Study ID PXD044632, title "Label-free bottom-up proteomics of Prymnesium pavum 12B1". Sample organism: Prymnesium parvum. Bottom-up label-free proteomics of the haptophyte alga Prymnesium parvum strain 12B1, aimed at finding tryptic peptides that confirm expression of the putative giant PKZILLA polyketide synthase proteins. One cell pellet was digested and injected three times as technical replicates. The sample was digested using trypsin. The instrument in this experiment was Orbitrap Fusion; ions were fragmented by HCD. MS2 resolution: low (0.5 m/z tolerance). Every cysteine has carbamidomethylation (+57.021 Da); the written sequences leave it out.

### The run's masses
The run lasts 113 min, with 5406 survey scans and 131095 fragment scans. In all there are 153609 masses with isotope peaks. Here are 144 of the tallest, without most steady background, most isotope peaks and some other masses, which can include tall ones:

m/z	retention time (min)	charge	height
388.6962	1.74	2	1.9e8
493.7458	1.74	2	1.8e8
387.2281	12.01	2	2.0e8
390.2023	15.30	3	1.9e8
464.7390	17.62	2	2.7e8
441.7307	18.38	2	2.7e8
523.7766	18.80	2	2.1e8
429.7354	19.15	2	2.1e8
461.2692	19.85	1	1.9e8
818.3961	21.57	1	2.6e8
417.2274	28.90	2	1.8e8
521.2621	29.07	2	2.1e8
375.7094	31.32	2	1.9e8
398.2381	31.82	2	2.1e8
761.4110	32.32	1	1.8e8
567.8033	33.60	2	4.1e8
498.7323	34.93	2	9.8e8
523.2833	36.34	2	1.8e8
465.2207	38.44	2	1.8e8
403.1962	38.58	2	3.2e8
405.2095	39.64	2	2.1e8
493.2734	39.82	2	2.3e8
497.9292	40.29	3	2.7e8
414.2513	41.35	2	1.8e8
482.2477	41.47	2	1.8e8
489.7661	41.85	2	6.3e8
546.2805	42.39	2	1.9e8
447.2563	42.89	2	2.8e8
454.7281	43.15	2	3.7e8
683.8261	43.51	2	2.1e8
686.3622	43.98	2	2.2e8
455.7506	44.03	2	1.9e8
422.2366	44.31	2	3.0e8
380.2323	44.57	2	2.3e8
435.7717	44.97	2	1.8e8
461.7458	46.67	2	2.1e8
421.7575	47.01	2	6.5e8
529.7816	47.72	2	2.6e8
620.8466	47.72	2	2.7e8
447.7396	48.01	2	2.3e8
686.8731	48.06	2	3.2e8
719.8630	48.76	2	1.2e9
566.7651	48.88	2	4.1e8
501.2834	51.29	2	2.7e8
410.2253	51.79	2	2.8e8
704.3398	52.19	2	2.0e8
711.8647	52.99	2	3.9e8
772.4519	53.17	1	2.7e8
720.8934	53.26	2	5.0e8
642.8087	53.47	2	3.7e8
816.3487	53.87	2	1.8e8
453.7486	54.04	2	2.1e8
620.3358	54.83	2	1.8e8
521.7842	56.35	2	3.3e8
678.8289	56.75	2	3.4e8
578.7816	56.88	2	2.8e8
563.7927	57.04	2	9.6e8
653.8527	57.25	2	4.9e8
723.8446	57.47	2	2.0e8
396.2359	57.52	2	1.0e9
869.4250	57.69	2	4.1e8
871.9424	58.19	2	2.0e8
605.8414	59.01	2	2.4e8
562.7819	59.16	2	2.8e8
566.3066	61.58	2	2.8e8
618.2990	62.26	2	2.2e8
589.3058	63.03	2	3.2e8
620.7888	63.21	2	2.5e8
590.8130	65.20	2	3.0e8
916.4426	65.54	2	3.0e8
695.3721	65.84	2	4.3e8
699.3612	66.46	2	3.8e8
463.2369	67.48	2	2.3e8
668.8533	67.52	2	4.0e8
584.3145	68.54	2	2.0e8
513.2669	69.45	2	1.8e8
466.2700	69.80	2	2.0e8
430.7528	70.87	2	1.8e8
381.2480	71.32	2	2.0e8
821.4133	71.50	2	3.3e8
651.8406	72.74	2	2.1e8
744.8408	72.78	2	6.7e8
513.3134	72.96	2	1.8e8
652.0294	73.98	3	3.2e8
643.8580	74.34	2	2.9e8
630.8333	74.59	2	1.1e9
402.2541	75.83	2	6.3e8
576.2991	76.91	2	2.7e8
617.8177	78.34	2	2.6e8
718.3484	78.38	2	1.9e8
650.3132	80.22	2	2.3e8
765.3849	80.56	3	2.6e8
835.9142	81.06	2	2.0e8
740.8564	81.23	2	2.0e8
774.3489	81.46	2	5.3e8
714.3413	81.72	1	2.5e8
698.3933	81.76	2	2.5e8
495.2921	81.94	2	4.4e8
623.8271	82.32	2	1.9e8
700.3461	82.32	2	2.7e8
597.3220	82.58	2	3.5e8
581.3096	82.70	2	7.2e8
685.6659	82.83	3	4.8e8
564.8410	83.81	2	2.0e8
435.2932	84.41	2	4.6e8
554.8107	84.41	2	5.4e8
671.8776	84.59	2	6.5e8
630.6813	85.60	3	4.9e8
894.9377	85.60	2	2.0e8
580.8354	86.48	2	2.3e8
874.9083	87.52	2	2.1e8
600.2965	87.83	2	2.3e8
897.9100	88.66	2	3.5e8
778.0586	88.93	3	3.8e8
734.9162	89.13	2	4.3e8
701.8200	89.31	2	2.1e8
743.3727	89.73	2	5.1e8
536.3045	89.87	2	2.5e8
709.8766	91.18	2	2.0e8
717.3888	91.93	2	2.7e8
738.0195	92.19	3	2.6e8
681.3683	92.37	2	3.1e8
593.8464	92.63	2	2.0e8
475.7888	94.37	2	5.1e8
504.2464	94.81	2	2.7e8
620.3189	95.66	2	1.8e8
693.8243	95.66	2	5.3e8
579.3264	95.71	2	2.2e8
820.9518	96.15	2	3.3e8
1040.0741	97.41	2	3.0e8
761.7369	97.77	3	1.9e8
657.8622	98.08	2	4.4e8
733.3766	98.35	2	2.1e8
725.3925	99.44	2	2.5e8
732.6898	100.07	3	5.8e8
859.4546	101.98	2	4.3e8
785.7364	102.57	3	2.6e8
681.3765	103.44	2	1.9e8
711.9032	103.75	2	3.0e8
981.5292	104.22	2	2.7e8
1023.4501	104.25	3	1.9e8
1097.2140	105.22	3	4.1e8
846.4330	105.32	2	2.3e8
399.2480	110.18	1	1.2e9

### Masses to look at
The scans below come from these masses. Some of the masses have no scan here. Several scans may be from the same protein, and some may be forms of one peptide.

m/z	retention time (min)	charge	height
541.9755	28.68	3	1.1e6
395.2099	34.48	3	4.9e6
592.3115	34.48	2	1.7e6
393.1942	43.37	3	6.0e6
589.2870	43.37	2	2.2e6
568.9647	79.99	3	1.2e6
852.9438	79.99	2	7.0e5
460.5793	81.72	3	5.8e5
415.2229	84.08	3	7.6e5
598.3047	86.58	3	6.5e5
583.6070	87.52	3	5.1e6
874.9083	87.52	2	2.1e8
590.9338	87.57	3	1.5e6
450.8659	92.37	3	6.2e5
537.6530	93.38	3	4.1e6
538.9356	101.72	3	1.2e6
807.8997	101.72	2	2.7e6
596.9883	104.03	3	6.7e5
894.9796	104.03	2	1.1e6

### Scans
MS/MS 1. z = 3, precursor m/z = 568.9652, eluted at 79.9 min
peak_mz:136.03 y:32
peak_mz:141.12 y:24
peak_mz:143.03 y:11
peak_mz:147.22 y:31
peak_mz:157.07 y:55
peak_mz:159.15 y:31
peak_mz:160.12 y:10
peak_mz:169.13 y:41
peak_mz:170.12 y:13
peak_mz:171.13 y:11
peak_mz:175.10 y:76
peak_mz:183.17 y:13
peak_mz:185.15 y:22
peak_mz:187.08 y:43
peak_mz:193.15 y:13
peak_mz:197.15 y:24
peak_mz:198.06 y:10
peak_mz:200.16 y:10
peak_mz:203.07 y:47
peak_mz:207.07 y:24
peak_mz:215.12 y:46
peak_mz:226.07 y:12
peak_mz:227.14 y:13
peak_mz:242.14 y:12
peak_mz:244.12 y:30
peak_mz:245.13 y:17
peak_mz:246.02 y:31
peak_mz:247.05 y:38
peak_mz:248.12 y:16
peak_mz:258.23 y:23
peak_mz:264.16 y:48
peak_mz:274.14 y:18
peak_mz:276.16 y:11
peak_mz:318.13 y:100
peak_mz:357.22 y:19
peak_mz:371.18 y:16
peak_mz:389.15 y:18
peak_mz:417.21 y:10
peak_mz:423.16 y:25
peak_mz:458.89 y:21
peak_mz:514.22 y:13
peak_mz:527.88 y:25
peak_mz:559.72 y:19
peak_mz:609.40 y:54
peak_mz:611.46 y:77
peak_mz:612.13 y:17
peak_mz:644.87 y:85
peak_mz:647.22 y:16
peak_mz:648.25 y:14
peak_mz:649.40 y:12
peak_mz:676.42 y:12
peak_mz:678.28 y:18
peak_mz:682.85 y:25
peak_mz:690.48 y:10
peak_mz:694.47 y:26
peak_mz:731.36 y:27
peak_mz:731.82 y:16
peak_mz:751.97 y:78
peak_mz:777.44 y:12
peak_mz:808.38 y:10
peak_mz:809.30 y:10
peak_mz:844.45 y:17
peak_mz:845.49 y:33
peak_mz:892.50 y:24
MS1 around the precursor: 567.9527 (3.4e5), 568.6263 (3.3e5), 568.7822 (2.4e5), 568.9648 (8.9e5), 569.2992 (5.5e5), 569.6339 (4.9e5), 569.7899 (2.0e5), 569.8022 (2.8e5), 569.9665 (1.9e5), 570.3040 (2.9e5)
Candidate sequences: {"SDDVAYATRDPLLLR": "very high"}
Marked peaks: 318.13 b3 | 644.87 y11++ | 751.97 y13++ | 611.46 y5 | 175.10 y1 | 157.07 y1-H2O | 609.40 y10++ | 203.07 b2 | 136.03 immonium Y | 694.47 y12++ | 527.88 y9++ | 185.15 b2-H2O | 514.22 y4 | 417.21 b4

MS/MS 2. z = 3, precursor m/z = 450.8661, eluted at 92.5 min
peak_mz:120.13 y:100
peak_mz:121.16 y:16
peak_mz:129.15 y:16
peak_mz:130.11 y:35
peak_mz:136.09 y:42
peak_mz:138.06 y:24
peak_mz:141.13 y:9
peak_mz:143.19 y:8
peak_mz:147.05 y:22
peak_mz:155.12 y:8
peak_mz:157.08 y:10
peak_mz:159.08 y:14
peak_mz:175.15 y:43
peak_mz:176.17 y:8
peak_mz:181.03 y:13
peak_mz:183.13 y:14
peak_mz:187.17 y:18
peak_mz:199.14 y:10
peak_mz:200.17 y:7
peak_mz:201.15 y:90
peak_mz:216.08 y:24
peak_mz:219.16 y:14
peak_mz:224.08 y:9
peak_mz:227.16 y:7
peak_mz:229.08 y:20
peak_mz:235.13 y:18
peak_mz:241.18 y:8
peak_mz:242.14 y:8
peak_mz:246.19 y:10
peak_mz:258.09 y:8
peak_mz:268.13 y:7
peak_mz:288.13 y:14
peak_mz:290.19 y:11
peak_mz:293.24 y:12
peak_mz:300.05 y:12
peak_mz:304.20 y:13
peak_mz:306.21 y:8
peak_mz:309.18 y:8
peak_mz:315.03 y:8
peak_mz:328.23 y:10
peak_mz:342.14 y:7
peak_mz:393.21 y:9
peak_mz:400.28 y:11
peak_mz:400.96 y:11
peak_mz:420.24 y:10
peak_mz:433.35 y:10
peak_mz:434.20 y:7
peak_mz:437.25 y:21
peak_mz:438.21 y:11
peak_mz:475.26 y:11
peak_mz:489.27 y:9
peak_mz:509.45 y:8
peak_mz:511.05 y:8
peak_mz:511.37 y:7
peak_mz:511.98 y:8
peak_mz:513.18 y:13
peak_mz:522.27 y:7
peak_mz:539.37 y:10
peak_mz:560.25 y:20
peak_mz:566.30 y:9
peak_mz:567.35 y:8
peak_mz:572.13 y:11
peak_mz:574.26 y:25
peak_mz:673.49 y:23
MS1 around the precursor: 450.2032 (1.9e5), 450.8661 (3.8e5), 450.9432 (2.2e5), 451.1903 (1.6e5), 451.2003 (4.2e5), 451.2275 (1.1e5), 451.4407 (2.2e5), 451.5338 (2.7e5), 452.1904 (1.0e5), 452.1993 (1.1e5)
Candidate sequences: unknown

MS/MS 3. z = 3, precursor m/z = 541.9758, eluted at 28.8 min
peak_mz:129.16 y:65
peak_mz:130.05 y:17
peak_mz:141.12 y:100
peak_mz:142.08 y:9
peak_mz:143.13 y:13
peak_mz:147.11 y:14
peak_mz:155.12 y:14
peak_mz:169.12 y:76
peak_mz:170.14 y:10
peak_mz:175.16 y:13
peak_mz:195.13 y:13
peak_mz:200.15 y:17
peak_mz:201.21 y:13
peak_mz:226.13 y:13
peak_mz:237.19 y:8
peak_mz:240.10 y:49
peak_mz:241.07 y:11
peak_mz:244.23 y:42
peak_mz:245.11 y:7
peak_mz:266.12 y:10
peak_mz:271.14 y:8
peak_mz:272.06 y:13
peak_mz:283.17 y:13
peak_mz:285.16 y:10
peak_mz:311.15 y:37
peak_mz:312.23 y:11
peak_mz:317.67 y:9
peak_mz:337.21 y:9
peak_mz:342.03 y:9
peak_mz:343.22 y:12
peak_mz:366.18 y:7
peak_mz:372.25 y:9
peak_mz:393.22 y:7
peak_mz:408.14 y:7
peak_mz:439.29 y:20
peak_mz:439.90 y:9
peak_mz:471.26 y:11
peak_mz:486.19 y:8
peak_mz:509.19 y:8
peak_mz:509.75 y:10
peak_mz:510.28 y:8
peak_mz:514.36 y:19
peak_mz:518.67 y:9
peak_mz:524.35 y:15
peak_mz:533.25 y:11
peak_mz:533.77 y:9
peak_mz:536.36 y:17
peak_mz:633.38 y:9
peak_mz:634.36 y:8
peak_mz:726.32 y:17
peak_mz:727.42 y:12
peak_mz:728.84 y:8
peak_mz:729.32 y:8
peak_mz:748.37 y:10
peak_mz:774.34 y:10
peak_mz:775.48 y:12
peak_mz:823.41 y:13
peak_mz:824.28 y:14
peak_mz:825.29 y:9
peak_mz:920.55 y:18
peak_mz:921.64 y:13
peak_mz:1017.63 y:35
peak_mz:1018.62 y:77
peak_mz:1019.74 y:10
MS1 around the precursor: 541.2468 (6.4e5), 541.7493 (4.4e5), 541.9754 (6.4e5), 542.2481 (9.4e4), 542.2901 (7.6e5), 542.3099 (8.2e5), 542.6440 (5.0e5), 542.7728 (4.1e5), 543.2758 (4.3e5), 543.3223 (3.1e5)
Candidate sequences: {"APPAAAKPPPPAATAAPK": "very high"}
Marked peaks: 141.12 a2 | 169.12 b2 | 129.16 y1-H2O | 244.23 y2 | 1017.63 y11 | 920.55 y10 | 726.32 y8 | 147.11 y1 | 921.64 y10 13C | 226.13 y2-H2O | 823.41 y9 | 266.12 b3 | 337.21 b4 | 533.77 b12++ | 518.67 y17+++ | 509.19 y11++ | 408.14 b5

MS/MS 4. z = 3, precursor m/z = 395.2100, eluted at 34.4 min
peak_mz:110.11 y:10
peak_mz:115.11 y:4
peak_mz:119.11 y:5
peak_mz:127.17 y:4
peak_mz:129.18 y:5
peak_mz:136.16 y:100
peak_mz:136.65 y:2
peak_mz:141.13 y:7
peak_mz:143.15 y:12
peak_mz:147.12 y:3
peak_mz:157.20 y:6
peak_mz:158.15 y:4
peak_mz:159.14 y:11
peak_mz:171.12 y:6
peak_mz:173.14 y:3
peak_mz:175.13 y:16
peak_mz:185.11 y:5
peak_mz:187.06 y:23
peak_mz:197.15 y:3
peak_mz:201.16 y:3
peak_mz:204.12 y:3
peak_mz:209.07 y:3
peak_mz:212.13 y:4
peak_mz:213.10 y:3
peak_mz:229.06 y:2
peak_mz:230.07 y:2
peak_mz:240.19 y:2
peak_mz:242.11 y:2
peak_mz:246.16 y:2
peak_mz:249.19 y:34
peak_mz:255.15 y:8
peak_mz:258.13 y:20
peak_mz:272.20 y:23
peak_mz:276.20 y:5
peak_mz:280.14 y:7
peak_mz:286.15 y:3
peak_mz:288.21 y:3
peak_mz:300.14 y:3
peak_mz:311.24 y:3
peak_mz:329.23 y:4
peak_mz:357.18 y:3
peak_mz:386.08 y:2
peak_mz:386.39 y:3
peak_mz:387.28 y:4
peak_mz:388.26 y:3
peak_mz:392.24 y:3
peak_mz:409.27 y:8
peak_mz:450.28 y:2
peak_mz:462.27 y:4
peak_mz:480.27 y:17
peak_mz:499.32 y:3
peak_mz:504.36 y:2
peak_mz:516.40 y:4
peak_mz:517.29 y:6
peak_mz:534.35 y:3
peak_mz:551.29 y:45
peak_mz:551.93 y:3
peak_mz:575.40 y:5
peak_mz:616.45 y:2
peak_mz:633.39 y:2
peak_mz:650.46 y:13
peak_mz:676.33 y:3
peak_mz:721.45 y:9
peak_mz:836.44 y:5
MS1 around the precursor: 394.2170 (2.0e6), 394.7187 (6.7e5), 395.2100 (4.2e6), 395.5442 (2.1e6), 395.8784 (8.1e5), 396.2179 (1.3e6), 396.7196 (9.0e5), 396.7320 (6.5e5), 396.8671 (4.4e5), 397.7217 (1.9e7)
Candidate sequences: {"YIADAVAAHPR": "very high"}
Marked peaks: 136.16 immonium Y | 551.29 y5 | 249.19 a2 | 272.20 y2 | 480.27 y4 | 175.13 y1 | 650.46 y6 | 110.11 immonium H | 721.45 y7 | 409.27 y3 | 255.15 y2-NH3 | 276.20 y5++ | 836.44 y8 | 462.27 y4-H2O | 392.24 y3-NH3 | 633.39 b6

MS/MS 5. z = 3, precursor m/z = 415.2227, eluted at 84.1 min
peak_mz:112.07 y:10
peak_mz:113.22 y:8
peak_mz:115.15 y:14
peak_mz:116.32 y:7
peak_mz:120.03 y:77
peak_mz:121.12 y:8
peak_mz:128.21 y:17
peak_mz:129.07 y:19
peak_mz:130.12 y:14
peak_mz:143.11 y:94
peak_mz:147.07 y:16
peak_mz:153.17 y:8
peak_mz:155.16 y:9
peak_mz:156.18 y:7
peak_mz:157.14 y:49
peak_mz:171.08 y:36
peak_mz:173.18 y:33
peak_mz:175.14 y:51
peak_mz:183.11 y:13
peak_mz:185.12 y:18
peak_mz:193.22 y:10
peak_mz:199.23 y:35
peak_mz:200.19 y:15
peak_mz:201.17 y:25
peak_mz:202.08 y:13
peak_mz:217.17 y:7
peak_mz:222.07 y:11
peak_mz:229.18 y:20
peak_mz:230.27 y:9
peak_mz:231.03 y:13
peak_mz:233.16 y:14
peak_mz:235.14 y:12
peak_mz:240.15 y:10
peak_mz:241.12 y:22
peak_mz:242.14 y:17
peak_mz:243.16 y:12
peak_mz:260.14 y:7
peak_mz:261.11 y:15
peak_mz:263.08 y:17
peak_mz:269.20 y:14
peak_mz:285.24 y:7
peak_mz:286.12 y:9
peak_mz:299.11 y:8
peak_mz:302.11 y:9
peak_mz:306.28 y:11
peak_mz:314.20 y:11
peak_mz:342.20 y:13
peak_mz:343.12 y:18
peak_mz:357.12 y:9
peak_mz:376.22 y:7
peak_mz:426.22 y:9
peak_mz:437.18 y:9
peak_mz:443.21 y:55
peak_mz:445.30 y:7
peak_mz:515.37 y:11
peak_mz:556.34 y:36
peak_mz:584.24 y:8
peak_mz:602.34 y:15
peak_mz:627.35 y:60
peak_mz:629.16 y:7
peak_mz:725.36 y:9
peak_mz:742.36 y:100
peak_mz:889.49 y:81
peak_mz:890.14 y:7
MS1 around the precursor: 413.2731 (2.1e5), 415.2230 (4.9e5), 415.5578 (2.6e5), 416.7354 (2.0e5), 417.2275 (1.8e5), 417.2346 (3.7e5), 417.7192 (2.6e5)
Candidate sequences: {"VAALFDAIHMR": "very high"}
Marked peaks: 742.36 y6 | 143.11 a2 | 889.49 y7 | 120.03 immonium F | 627.35 y5 | 443.21 y3 | 175.14 y1 | 157.14 y1-H2O | 556.34 y4 | 171.08 b2 | 314.20 y5++ | 306.28 y2 | 725.36 y6-NH3 | 426.22 y3-NH3 | 445.30 y7++

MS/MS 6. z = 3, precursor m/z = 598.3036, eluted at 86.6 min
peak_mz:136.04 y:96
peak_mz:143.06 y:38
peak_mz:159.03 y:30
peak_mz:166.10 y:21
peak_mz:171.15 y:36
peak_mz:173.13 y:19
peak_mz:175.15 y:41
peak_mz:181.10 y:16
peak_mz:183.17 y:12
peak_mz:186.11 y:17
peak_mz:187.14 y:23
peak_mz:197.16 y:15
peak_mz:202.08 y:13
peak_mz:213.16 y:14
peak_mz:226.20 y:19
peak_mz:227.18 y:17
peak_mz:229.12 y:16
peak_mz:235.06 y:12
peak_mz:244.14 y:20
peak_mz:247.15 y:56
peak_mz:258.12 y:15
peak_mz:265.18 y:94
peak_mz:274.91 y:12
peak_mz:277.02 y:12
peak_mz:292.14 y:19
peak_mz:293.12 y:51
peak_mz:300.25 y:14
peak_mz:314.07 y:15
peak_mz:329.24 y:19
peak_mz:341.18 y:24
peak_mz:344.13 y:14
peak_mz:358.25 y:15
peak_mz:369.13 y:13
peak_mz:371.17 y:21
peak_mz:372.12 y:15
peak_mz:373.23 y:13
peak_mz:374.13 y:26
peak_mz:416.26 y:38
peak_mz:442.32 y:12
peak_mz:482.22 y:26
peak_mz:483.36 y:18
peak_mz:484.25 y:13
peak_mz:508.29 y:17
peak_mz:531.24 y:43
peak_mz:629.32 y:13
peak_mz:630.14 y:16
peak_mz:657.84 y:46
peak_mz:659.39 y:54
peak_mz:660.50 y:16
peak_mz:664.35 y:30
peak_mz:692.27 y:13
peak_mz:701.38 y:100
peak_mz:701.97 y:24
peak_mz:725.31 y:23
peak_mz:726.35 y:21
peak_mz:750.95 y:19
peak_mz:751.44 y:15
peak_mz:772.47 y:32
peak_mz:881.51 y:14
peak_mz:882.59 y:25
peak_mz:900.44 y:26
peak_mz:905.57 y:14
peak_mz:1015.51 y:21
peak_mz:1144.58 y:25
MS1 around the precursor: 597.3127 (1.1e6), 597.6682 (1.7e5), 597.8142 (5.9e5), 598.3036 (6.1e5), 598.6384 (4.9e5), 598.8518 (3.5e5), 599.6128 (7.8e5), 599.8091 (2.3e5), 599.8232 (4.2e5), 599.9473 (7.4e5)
Candidate sequences: {"EYVSGLEDQIKDLQR": "very high"}
Marked peaks: 701.38 y12++ | 136.04 immonium Y | 265.18 a2 | 659.39 y5 | 293.12 b2 | 657.84 y11++ | 531.24 y4 | 175.15 y1 | 416.26 y3 | 772.47 y6 | 374.13 b3-H2O | 900.44 y7 | 1144.58 y9 | 1015.51 y8 | 750.95 y13++ | 508.29 y8++ | 660.50 y5 13C | 629.32 y10++

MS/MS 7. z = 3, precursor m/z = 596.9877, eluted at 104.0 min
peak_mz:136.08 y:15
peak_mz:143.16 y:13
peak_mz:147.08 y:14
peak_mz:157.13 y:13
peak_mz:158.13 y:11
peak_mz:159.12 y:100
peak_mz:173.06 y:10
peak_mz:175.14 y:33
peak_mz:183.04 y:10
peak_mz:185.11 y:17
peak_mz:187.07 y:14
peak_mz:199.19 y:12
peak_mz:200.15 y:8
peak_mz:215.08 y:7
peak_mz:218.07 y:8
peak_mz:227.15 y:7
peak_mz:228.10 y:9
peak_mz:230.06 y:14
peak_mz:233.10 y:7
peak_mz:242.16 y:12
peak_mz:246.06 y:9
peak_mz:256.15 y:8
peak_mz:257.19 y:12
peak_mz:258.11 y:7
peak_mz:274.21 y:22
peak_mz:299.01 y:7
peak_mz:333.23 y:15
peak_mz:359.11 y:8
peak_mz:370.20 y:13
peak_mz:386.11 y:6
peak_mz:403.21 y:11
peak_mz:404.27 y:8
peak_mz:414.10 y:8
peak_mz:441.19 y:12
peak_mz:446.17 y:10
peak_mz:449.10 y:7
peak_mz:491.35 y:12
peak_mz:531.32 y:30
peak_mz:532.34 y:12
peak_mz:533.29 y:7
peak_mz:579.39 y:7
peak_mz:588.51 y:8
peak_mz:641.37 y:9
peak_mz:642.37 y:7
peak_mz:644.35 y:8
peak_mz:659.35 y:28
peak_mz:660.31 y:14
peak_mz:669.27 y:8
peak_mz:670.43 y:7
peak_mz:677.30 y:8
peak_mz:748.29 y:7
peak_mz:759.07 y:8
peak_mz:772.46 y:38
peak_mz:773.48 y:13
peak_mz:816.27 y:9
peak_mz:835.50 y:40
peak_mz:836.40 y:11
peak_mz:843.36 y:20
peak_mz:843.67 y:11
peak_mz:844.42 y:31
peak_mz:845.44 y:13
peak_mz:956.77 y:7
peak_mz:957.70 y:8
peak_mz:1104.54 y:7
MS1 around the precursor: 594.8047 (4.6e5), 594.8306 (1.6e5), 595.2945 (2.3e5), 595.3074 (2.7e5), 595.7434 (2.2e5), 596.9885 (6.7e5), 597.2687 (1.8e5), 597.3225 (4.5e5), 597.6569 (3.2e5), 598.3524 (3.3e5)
Candidate sequences: {"AGTSAALNFLALQQEVR": "very high"}
Marked peaks: 159.12 b4++ | 772.46 y6 | 175.14 y1 | 531.32 y4 | 659.35 y5 | 274.21 y2 | 843.36 y7 | 660.31 y5 13C | 230.06 b3 | 157.13 y1-H2O | 370.20 b5-H2O | 773.48 y6 13C | 532.34 y4 13C | 257.19 y2-NH3 | 441.19 b6-H2O | 403.21 y3 | 641.37 y5-H2O | 669.27 b8-NH3 | 256.15 y2-H2O

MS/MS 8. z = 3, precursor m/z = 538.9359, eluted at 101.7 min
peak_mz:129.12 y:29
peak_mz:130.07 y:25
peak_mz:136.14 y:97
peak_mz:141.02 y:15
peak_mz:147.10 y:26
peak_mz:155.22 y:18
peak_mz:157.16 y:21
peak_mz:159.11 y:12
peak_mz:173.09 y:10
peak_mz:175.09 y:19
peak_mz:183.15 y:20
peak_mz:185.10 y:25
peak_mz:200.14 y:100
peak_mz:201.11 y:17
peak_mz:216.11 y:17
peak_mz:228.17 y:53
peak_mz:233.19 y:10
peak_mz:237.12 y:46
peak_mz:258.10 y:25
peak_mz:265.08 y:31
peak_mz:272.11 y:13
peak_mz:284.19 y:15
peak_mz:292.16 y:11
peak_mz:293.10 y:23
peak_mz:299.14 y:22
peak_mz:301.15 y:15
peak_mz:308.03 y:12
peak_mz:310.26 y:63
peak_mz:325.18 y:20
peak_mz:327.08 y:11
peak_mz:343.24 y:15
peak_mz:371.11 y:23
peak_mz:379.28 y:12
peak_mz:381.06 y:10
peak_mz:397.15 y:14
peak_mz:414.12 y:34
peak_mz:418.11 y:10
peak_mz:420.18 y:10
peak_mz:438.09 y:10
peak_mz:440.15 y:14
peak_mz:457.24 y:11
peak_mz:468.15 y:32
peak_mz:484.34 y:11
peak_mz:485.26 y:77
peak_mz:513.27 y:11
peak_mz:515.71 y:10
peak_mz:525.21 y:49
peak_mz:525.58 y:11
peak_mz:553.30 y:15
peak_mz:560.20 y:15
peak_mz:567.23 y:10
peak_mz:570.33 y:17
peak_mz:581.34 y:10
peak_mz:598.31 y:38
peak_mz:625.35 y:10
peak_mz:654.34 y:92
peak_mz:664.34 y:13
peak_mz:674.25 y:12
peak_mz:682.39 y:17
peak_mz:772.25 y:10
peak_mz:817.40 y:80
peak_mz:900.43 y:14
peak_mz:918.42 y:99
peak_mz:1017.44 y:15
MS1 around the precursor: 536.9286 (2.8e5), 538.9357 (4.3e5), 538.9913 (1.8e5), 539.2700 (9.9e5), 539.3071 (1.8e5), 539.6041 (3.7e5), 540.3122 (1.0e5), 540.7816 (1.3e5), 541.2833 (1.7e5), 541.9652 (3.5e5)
Candidate sequences: {"NLADAIVTYESQYK": "very high"}
Marked peaks: 200.14 a2 | 918.42 y7 | 136.14 immonium Y | 654.34 y5 | 817.40 y6 | 485.26 b5 | 310.26 y2 | 228.17 b2 | 525.21 y4 | 598.31 b6 | 414.12 b4 | 129.12 y1-H2O | 147.10 y1 | 299.14 b3 | 570.33 a6 | 1017.44 y8 | 397.15 b4-NH3 | 900.43 y7-H2O | 292.16 y2-H2O | 457.24 a5 | 581.34 b6-NH3 | 420.18 y3-H2O

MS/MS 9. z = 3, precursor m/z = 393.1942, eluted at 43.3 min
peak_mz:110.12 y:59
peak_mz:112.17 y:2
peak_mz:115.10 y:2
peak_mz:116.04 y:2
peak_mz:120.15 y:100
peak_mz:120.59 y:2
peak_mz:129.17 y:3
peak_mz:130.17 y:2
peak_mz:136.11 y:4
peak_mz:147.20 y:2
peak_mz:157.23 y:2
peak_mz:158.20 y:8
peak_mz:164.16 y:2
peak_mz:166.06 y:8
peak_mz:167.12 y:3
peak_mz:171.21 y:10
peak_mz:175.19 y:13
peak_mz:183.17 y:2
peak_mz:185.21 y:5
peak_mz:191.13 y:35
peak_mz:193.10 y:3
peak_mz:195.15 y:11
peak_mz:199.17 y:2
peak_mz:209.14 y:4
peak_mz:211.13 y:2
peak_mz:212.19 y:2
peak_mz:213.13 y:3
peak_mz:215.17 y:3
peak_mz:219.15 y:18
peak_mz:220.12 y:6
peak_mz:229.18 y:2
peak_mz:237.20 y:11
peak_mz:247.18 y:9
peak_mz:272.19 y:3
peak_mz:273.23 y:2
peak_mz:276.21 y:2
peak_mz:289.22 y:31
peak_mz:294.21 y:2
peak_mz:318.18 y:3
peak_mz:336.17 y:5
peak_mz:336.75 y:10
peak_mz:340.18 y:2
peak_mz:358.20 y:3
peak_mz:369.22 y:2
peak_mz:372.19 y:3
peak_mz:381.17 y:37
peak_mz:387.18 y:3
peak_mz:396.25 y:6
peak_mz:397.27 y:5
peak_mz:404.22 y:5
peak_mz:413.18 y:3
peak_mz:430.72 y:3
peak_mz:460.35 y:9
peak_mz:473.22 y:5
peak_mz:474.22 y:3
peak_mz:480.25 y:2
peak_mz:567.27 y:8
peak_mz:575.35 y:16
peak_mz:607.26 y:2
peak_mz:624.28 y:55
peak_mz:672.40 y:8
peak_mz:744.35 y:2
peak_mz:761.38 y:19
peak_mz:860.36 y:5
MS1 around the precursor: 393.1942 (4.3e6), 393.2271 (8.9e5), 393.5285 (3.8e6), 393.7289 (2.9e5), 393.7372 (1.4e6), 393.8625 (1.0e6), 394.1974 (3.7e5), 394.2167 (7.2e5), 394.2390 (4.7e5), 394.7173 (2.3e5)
Candidate sequences: {"AFVVHGYDGGR": "very high"}
Marked peaks: 120.15 immonium F | 110.12 immonium H | 624.28 y6 | 381.17 y7++ | 191.13 a2 | 289.22 y3 | 761.38 y7 | 219.15 b2 | 175.19 y1 | 567.27 y5 | 404.22 y4 | 860.36 y8 | 136.11 immonium Y | 430.72 y8++ | 272.19 y3-NH3 | 215.17 y2-NH3 | 318.18 b3 | 607.26 y6-NH3 | 744.35 y7-NH3 | 480.25 y9++

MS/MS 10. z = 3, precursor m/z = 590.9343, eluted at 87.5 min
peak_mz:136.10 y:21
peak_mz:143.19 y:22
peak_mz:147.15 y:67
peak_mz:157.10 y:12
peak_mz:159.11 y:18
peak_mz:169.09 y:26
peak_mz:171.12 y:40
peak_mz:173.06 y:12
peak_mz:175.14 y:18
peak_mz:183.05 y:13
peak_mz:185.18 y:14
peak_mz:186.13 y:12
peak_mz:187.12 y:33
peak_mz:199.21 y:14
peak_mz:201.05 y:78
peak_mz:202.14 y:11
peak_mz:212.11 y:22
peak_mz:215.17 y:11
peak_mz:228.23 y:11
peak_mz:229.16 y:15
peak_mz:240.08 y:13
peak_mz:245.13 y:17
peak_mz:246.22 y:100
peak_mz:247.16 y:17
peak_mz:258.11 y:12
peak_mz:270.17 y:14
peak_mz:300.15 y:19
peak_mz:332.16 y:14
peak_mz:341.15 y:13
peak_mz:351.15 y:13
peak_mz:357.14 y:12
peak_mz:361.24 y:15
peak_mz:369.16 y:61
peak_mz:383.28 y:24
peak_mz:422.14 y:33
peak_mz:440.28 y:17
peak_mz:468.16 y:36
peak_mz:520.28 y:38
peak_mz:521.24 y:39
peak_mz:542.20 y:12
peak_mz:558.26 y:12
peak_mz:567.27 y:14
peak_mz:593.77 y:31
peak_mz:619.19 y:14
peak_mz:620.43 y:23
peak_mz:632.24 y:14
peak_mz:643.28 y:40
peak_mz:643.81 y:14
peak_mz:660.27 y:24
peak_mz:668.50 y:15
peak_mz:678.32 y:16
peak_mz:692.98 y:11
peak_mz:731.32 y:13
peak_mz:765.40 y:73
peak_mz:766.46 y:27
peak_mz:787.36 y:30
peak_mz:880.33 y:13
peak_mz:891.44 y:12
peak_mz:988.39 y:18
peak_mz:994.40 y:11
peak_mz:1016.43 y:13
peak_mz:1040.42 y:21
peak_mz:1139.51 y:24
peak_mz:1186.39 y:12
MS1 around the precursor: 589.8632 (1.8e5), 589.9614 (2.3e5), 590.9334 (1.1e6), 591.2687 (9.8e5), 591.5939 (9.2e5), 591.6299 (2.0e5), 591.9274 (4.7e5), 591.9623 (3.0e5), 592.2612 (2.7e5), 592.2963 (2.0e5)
Candidate sequences: unassigned

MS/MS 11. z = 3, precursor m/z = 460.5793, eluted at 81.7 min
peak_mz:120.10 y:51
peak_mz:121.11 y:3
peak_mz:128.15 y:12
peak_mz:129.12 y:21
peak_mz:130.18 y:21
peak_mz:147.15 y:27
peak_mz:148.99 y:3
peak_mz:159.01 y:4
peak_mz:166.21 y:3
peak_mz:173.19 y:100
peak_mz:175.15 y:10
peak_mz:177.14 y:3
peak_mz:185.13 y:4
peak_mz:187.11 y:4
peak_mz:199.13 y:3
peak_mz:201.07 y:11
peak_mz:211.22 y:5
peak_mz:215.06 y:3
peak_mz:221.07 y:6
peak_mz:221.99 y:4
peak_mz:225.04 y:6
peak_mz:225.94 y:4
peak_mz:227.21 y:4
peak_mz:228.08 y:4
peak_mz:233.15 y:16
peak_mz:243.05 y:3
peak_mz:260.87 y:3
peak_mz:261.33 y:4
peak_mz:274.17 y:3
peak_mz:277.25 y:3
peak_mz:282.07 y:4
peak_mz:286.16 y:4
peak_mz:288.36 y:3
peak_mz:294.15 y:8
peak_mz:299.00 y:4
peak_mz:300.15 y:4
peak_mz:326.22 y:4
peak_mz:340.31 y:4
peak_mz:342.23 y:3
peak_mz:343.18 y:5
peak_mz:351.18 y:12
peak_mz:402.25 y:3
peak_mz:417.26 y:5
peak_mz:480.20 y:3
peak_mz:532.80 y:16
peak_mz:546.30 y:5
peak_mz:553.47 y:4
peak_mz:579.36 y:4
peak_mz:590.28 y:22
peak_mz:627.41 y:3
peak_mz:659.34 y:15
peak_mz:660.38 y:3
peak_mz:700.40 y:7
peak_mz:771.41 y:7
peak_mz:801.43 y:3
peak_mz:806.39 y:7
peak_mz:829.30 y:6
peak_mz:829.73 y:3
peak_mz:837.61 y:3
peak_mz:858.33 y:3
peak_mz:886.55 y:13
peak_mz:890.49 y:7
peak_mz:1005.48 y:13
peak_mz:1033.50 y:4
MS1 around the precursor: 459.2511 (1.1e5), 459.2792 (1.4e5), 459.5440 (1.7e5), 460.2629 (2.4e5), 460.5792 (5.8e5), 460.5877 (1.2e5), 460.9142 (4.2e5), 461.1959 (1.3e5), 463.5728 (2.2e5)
Candidate sequences: {"SIDARPIFEGFK": "very high"}
Marked peaks: 173.19 a2 | 120.10 immonium F | 147.15 y1 | 590.28 y10++ | 130.18 y1-NH3 | 129.12 y1-H2O | 532.80 y9++ | 351.18 y3 | 201.07 b2 | 294.15 y2 | 627.41 y5 | 480.20 y4

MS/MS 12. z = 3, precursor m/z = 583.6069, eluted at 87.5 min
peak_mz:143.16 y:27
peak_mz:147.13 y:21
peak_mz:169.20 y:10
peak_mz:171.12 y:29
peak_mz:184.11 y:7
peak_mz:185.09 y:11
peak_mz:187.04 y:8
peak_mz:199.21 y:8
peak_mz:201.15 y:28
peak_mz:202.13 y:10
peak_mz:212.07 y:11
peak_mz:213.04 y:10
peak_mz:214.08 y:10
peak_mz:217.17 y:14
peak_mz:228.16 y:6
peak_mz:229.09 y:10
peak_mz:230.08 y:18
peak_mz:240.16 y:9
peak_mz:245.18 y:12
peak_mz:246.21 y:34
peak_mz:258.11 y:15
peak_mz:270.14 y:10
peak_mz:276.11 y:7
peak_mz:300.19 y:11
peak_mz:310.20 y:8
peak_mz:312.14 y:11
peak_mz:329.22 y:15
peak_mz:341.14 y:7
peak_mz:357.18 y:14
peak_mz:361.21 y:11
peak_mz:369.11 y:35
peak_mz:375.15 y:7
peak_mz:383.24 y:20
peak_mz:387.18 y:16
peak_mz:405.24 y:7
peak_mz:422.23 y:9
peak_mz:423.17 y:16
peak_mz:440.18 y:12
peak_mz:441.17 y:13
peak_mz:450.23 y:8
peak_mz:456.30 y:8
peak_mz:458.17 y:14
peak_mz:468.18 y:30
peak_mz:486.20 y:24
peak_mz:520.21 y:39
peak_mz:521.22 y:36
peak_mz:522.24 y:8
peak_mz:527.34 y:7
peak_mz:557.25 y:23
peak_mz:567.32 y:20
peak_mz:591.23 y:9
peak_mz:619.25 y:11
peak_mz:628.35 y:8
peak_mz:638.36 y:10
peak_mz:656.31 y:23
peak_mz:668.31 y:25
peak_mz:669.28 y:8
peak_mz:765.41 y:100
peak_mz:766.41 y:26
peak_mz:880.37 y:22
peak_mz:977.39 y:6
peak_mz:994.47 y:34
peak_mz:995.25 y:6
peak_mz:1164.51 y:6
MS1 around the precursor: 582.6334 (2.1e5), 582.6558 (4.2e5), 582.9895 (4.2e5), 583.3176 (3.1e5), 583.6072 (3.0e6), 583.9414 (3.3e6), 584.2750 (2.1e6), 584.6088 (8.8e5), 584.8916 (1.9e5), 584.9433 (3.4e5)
Candidate sequences: {"EGAEVVAVNDPFCDVK": "very high"}
Marked peaks: 765.41 y6 | 521.22 y4 | 369.11 b4-H2O or b8-H2O++ | 246.21 y2 | 994.47 y8 | 468.18 b5-H2O | 766.41 y6 13C | 668.31 y5 | 486.20 b5 | 557.25 a6 | 656.31 b7 | 880.37 y7 | 147.13 y1 | 383.24 y6++ | 567.32 b6-H2O | 230.08 a3 | 387.18 b4 | 258.11 b3 | 361.21 y3 | 638.36 b7-H2O | 240.16 b3-H2O | 669.28 y5 13C | 187.04 b2 | 628.35 a7 | 522.24 y4 13C | 977.39 y8-NH3 | 228.16 y2-H2O | 1164.51 y10

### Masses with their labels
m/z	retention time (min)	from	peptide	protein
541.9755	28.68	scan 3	APPAAAKPPPPAATAAPK	BZIP domain-containing protein (A0AB34IST7)
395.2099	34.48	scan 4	YIADAVAAHPR	Distal membrane arm assembly complex 2-like protein (A0AB34K2G3)
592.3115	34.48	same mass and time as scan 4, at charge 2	YIADAVAAHPR	Distal membrane arm assembly complex 2-like protein (A0AB34K2G3)
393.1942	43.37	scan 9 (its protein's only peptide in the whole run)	AFVVHGYDGGR	Uncharacterized protein (A0AB34J172) (rests on one peptide)
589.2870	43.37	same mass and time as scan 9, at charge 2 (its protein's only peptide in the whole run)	AFVVHGYDGGR	Uncharacterized protein (A0AB34J172) (rests on one peptide)
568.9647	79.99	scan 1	SDDVAYATRDPLLLR	Uroporphyrinogen decarboxylase (A0AB34K2Q5)
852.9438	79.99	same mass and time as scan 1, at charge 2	SDDVAYATRDPLLLR	Uroporphyrinogen decarboxylase (A0AB34K2Q5)
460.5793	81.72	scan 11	SIDARPIFEGFK	UDP-glucose:glycoprotein glucosyltransferase (A0AB34K764)
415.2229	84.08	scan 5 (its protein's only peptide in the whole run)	VAALFDAIHMR	Thioredoxin domain-containing protein (A0AB34K926) (rests on one peptide)
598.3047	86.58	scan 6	EYVSGLEDQIKDLQR	BZIP domain-containing protein (A0AB34IST7)
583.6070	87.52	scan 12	EGAEVVAVNDPFCDVK	Glyceraldehyde-3-phosphate dehydrogenase (A0AB34JHZ5)
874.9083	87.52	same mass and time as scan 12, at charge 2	EGAEVVAVNDPFCDVK	Glyceraldehyde-3-phosphate dehydrogenase (A0AB34JHZ5)
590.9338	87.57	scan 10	unknown	-
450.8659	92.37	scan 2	unknown	-
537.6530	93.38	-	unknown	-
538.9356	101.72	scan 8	NLADAIVTYESQYK	RNA helicase (A0AB34IDK0)
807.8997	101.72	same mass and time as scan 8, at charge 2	NLADAIVTYESQYK	RNA helicase (A0AB34IDK0)
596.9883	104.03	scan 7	AGTSAALNFLALQQEVR	UDP-glucose:glycoprotein glucosyltransferase (A0AB34K764)
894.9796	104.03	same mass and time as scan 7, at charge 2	AGTSAALNFLALQQEVR	UDP-glucose:glycoprotein glucosyltransferase (A0AB34K764)

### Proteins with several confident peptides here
- Scans 3 and 6: 2 peptides of BZIP domain-containing protein (AB1Y20_007769, A0AB34IST7). These scans cover residues 152-166 and 335-352 of its 496 residues.
- Scans 7 and 11: 2 peptides of UDP-glucose:glycoprotein glucosyltransferase (AB1Y20_009863, A0AB34K764). These scans cover residues 612-628 and 660-671 of its 1636 residues.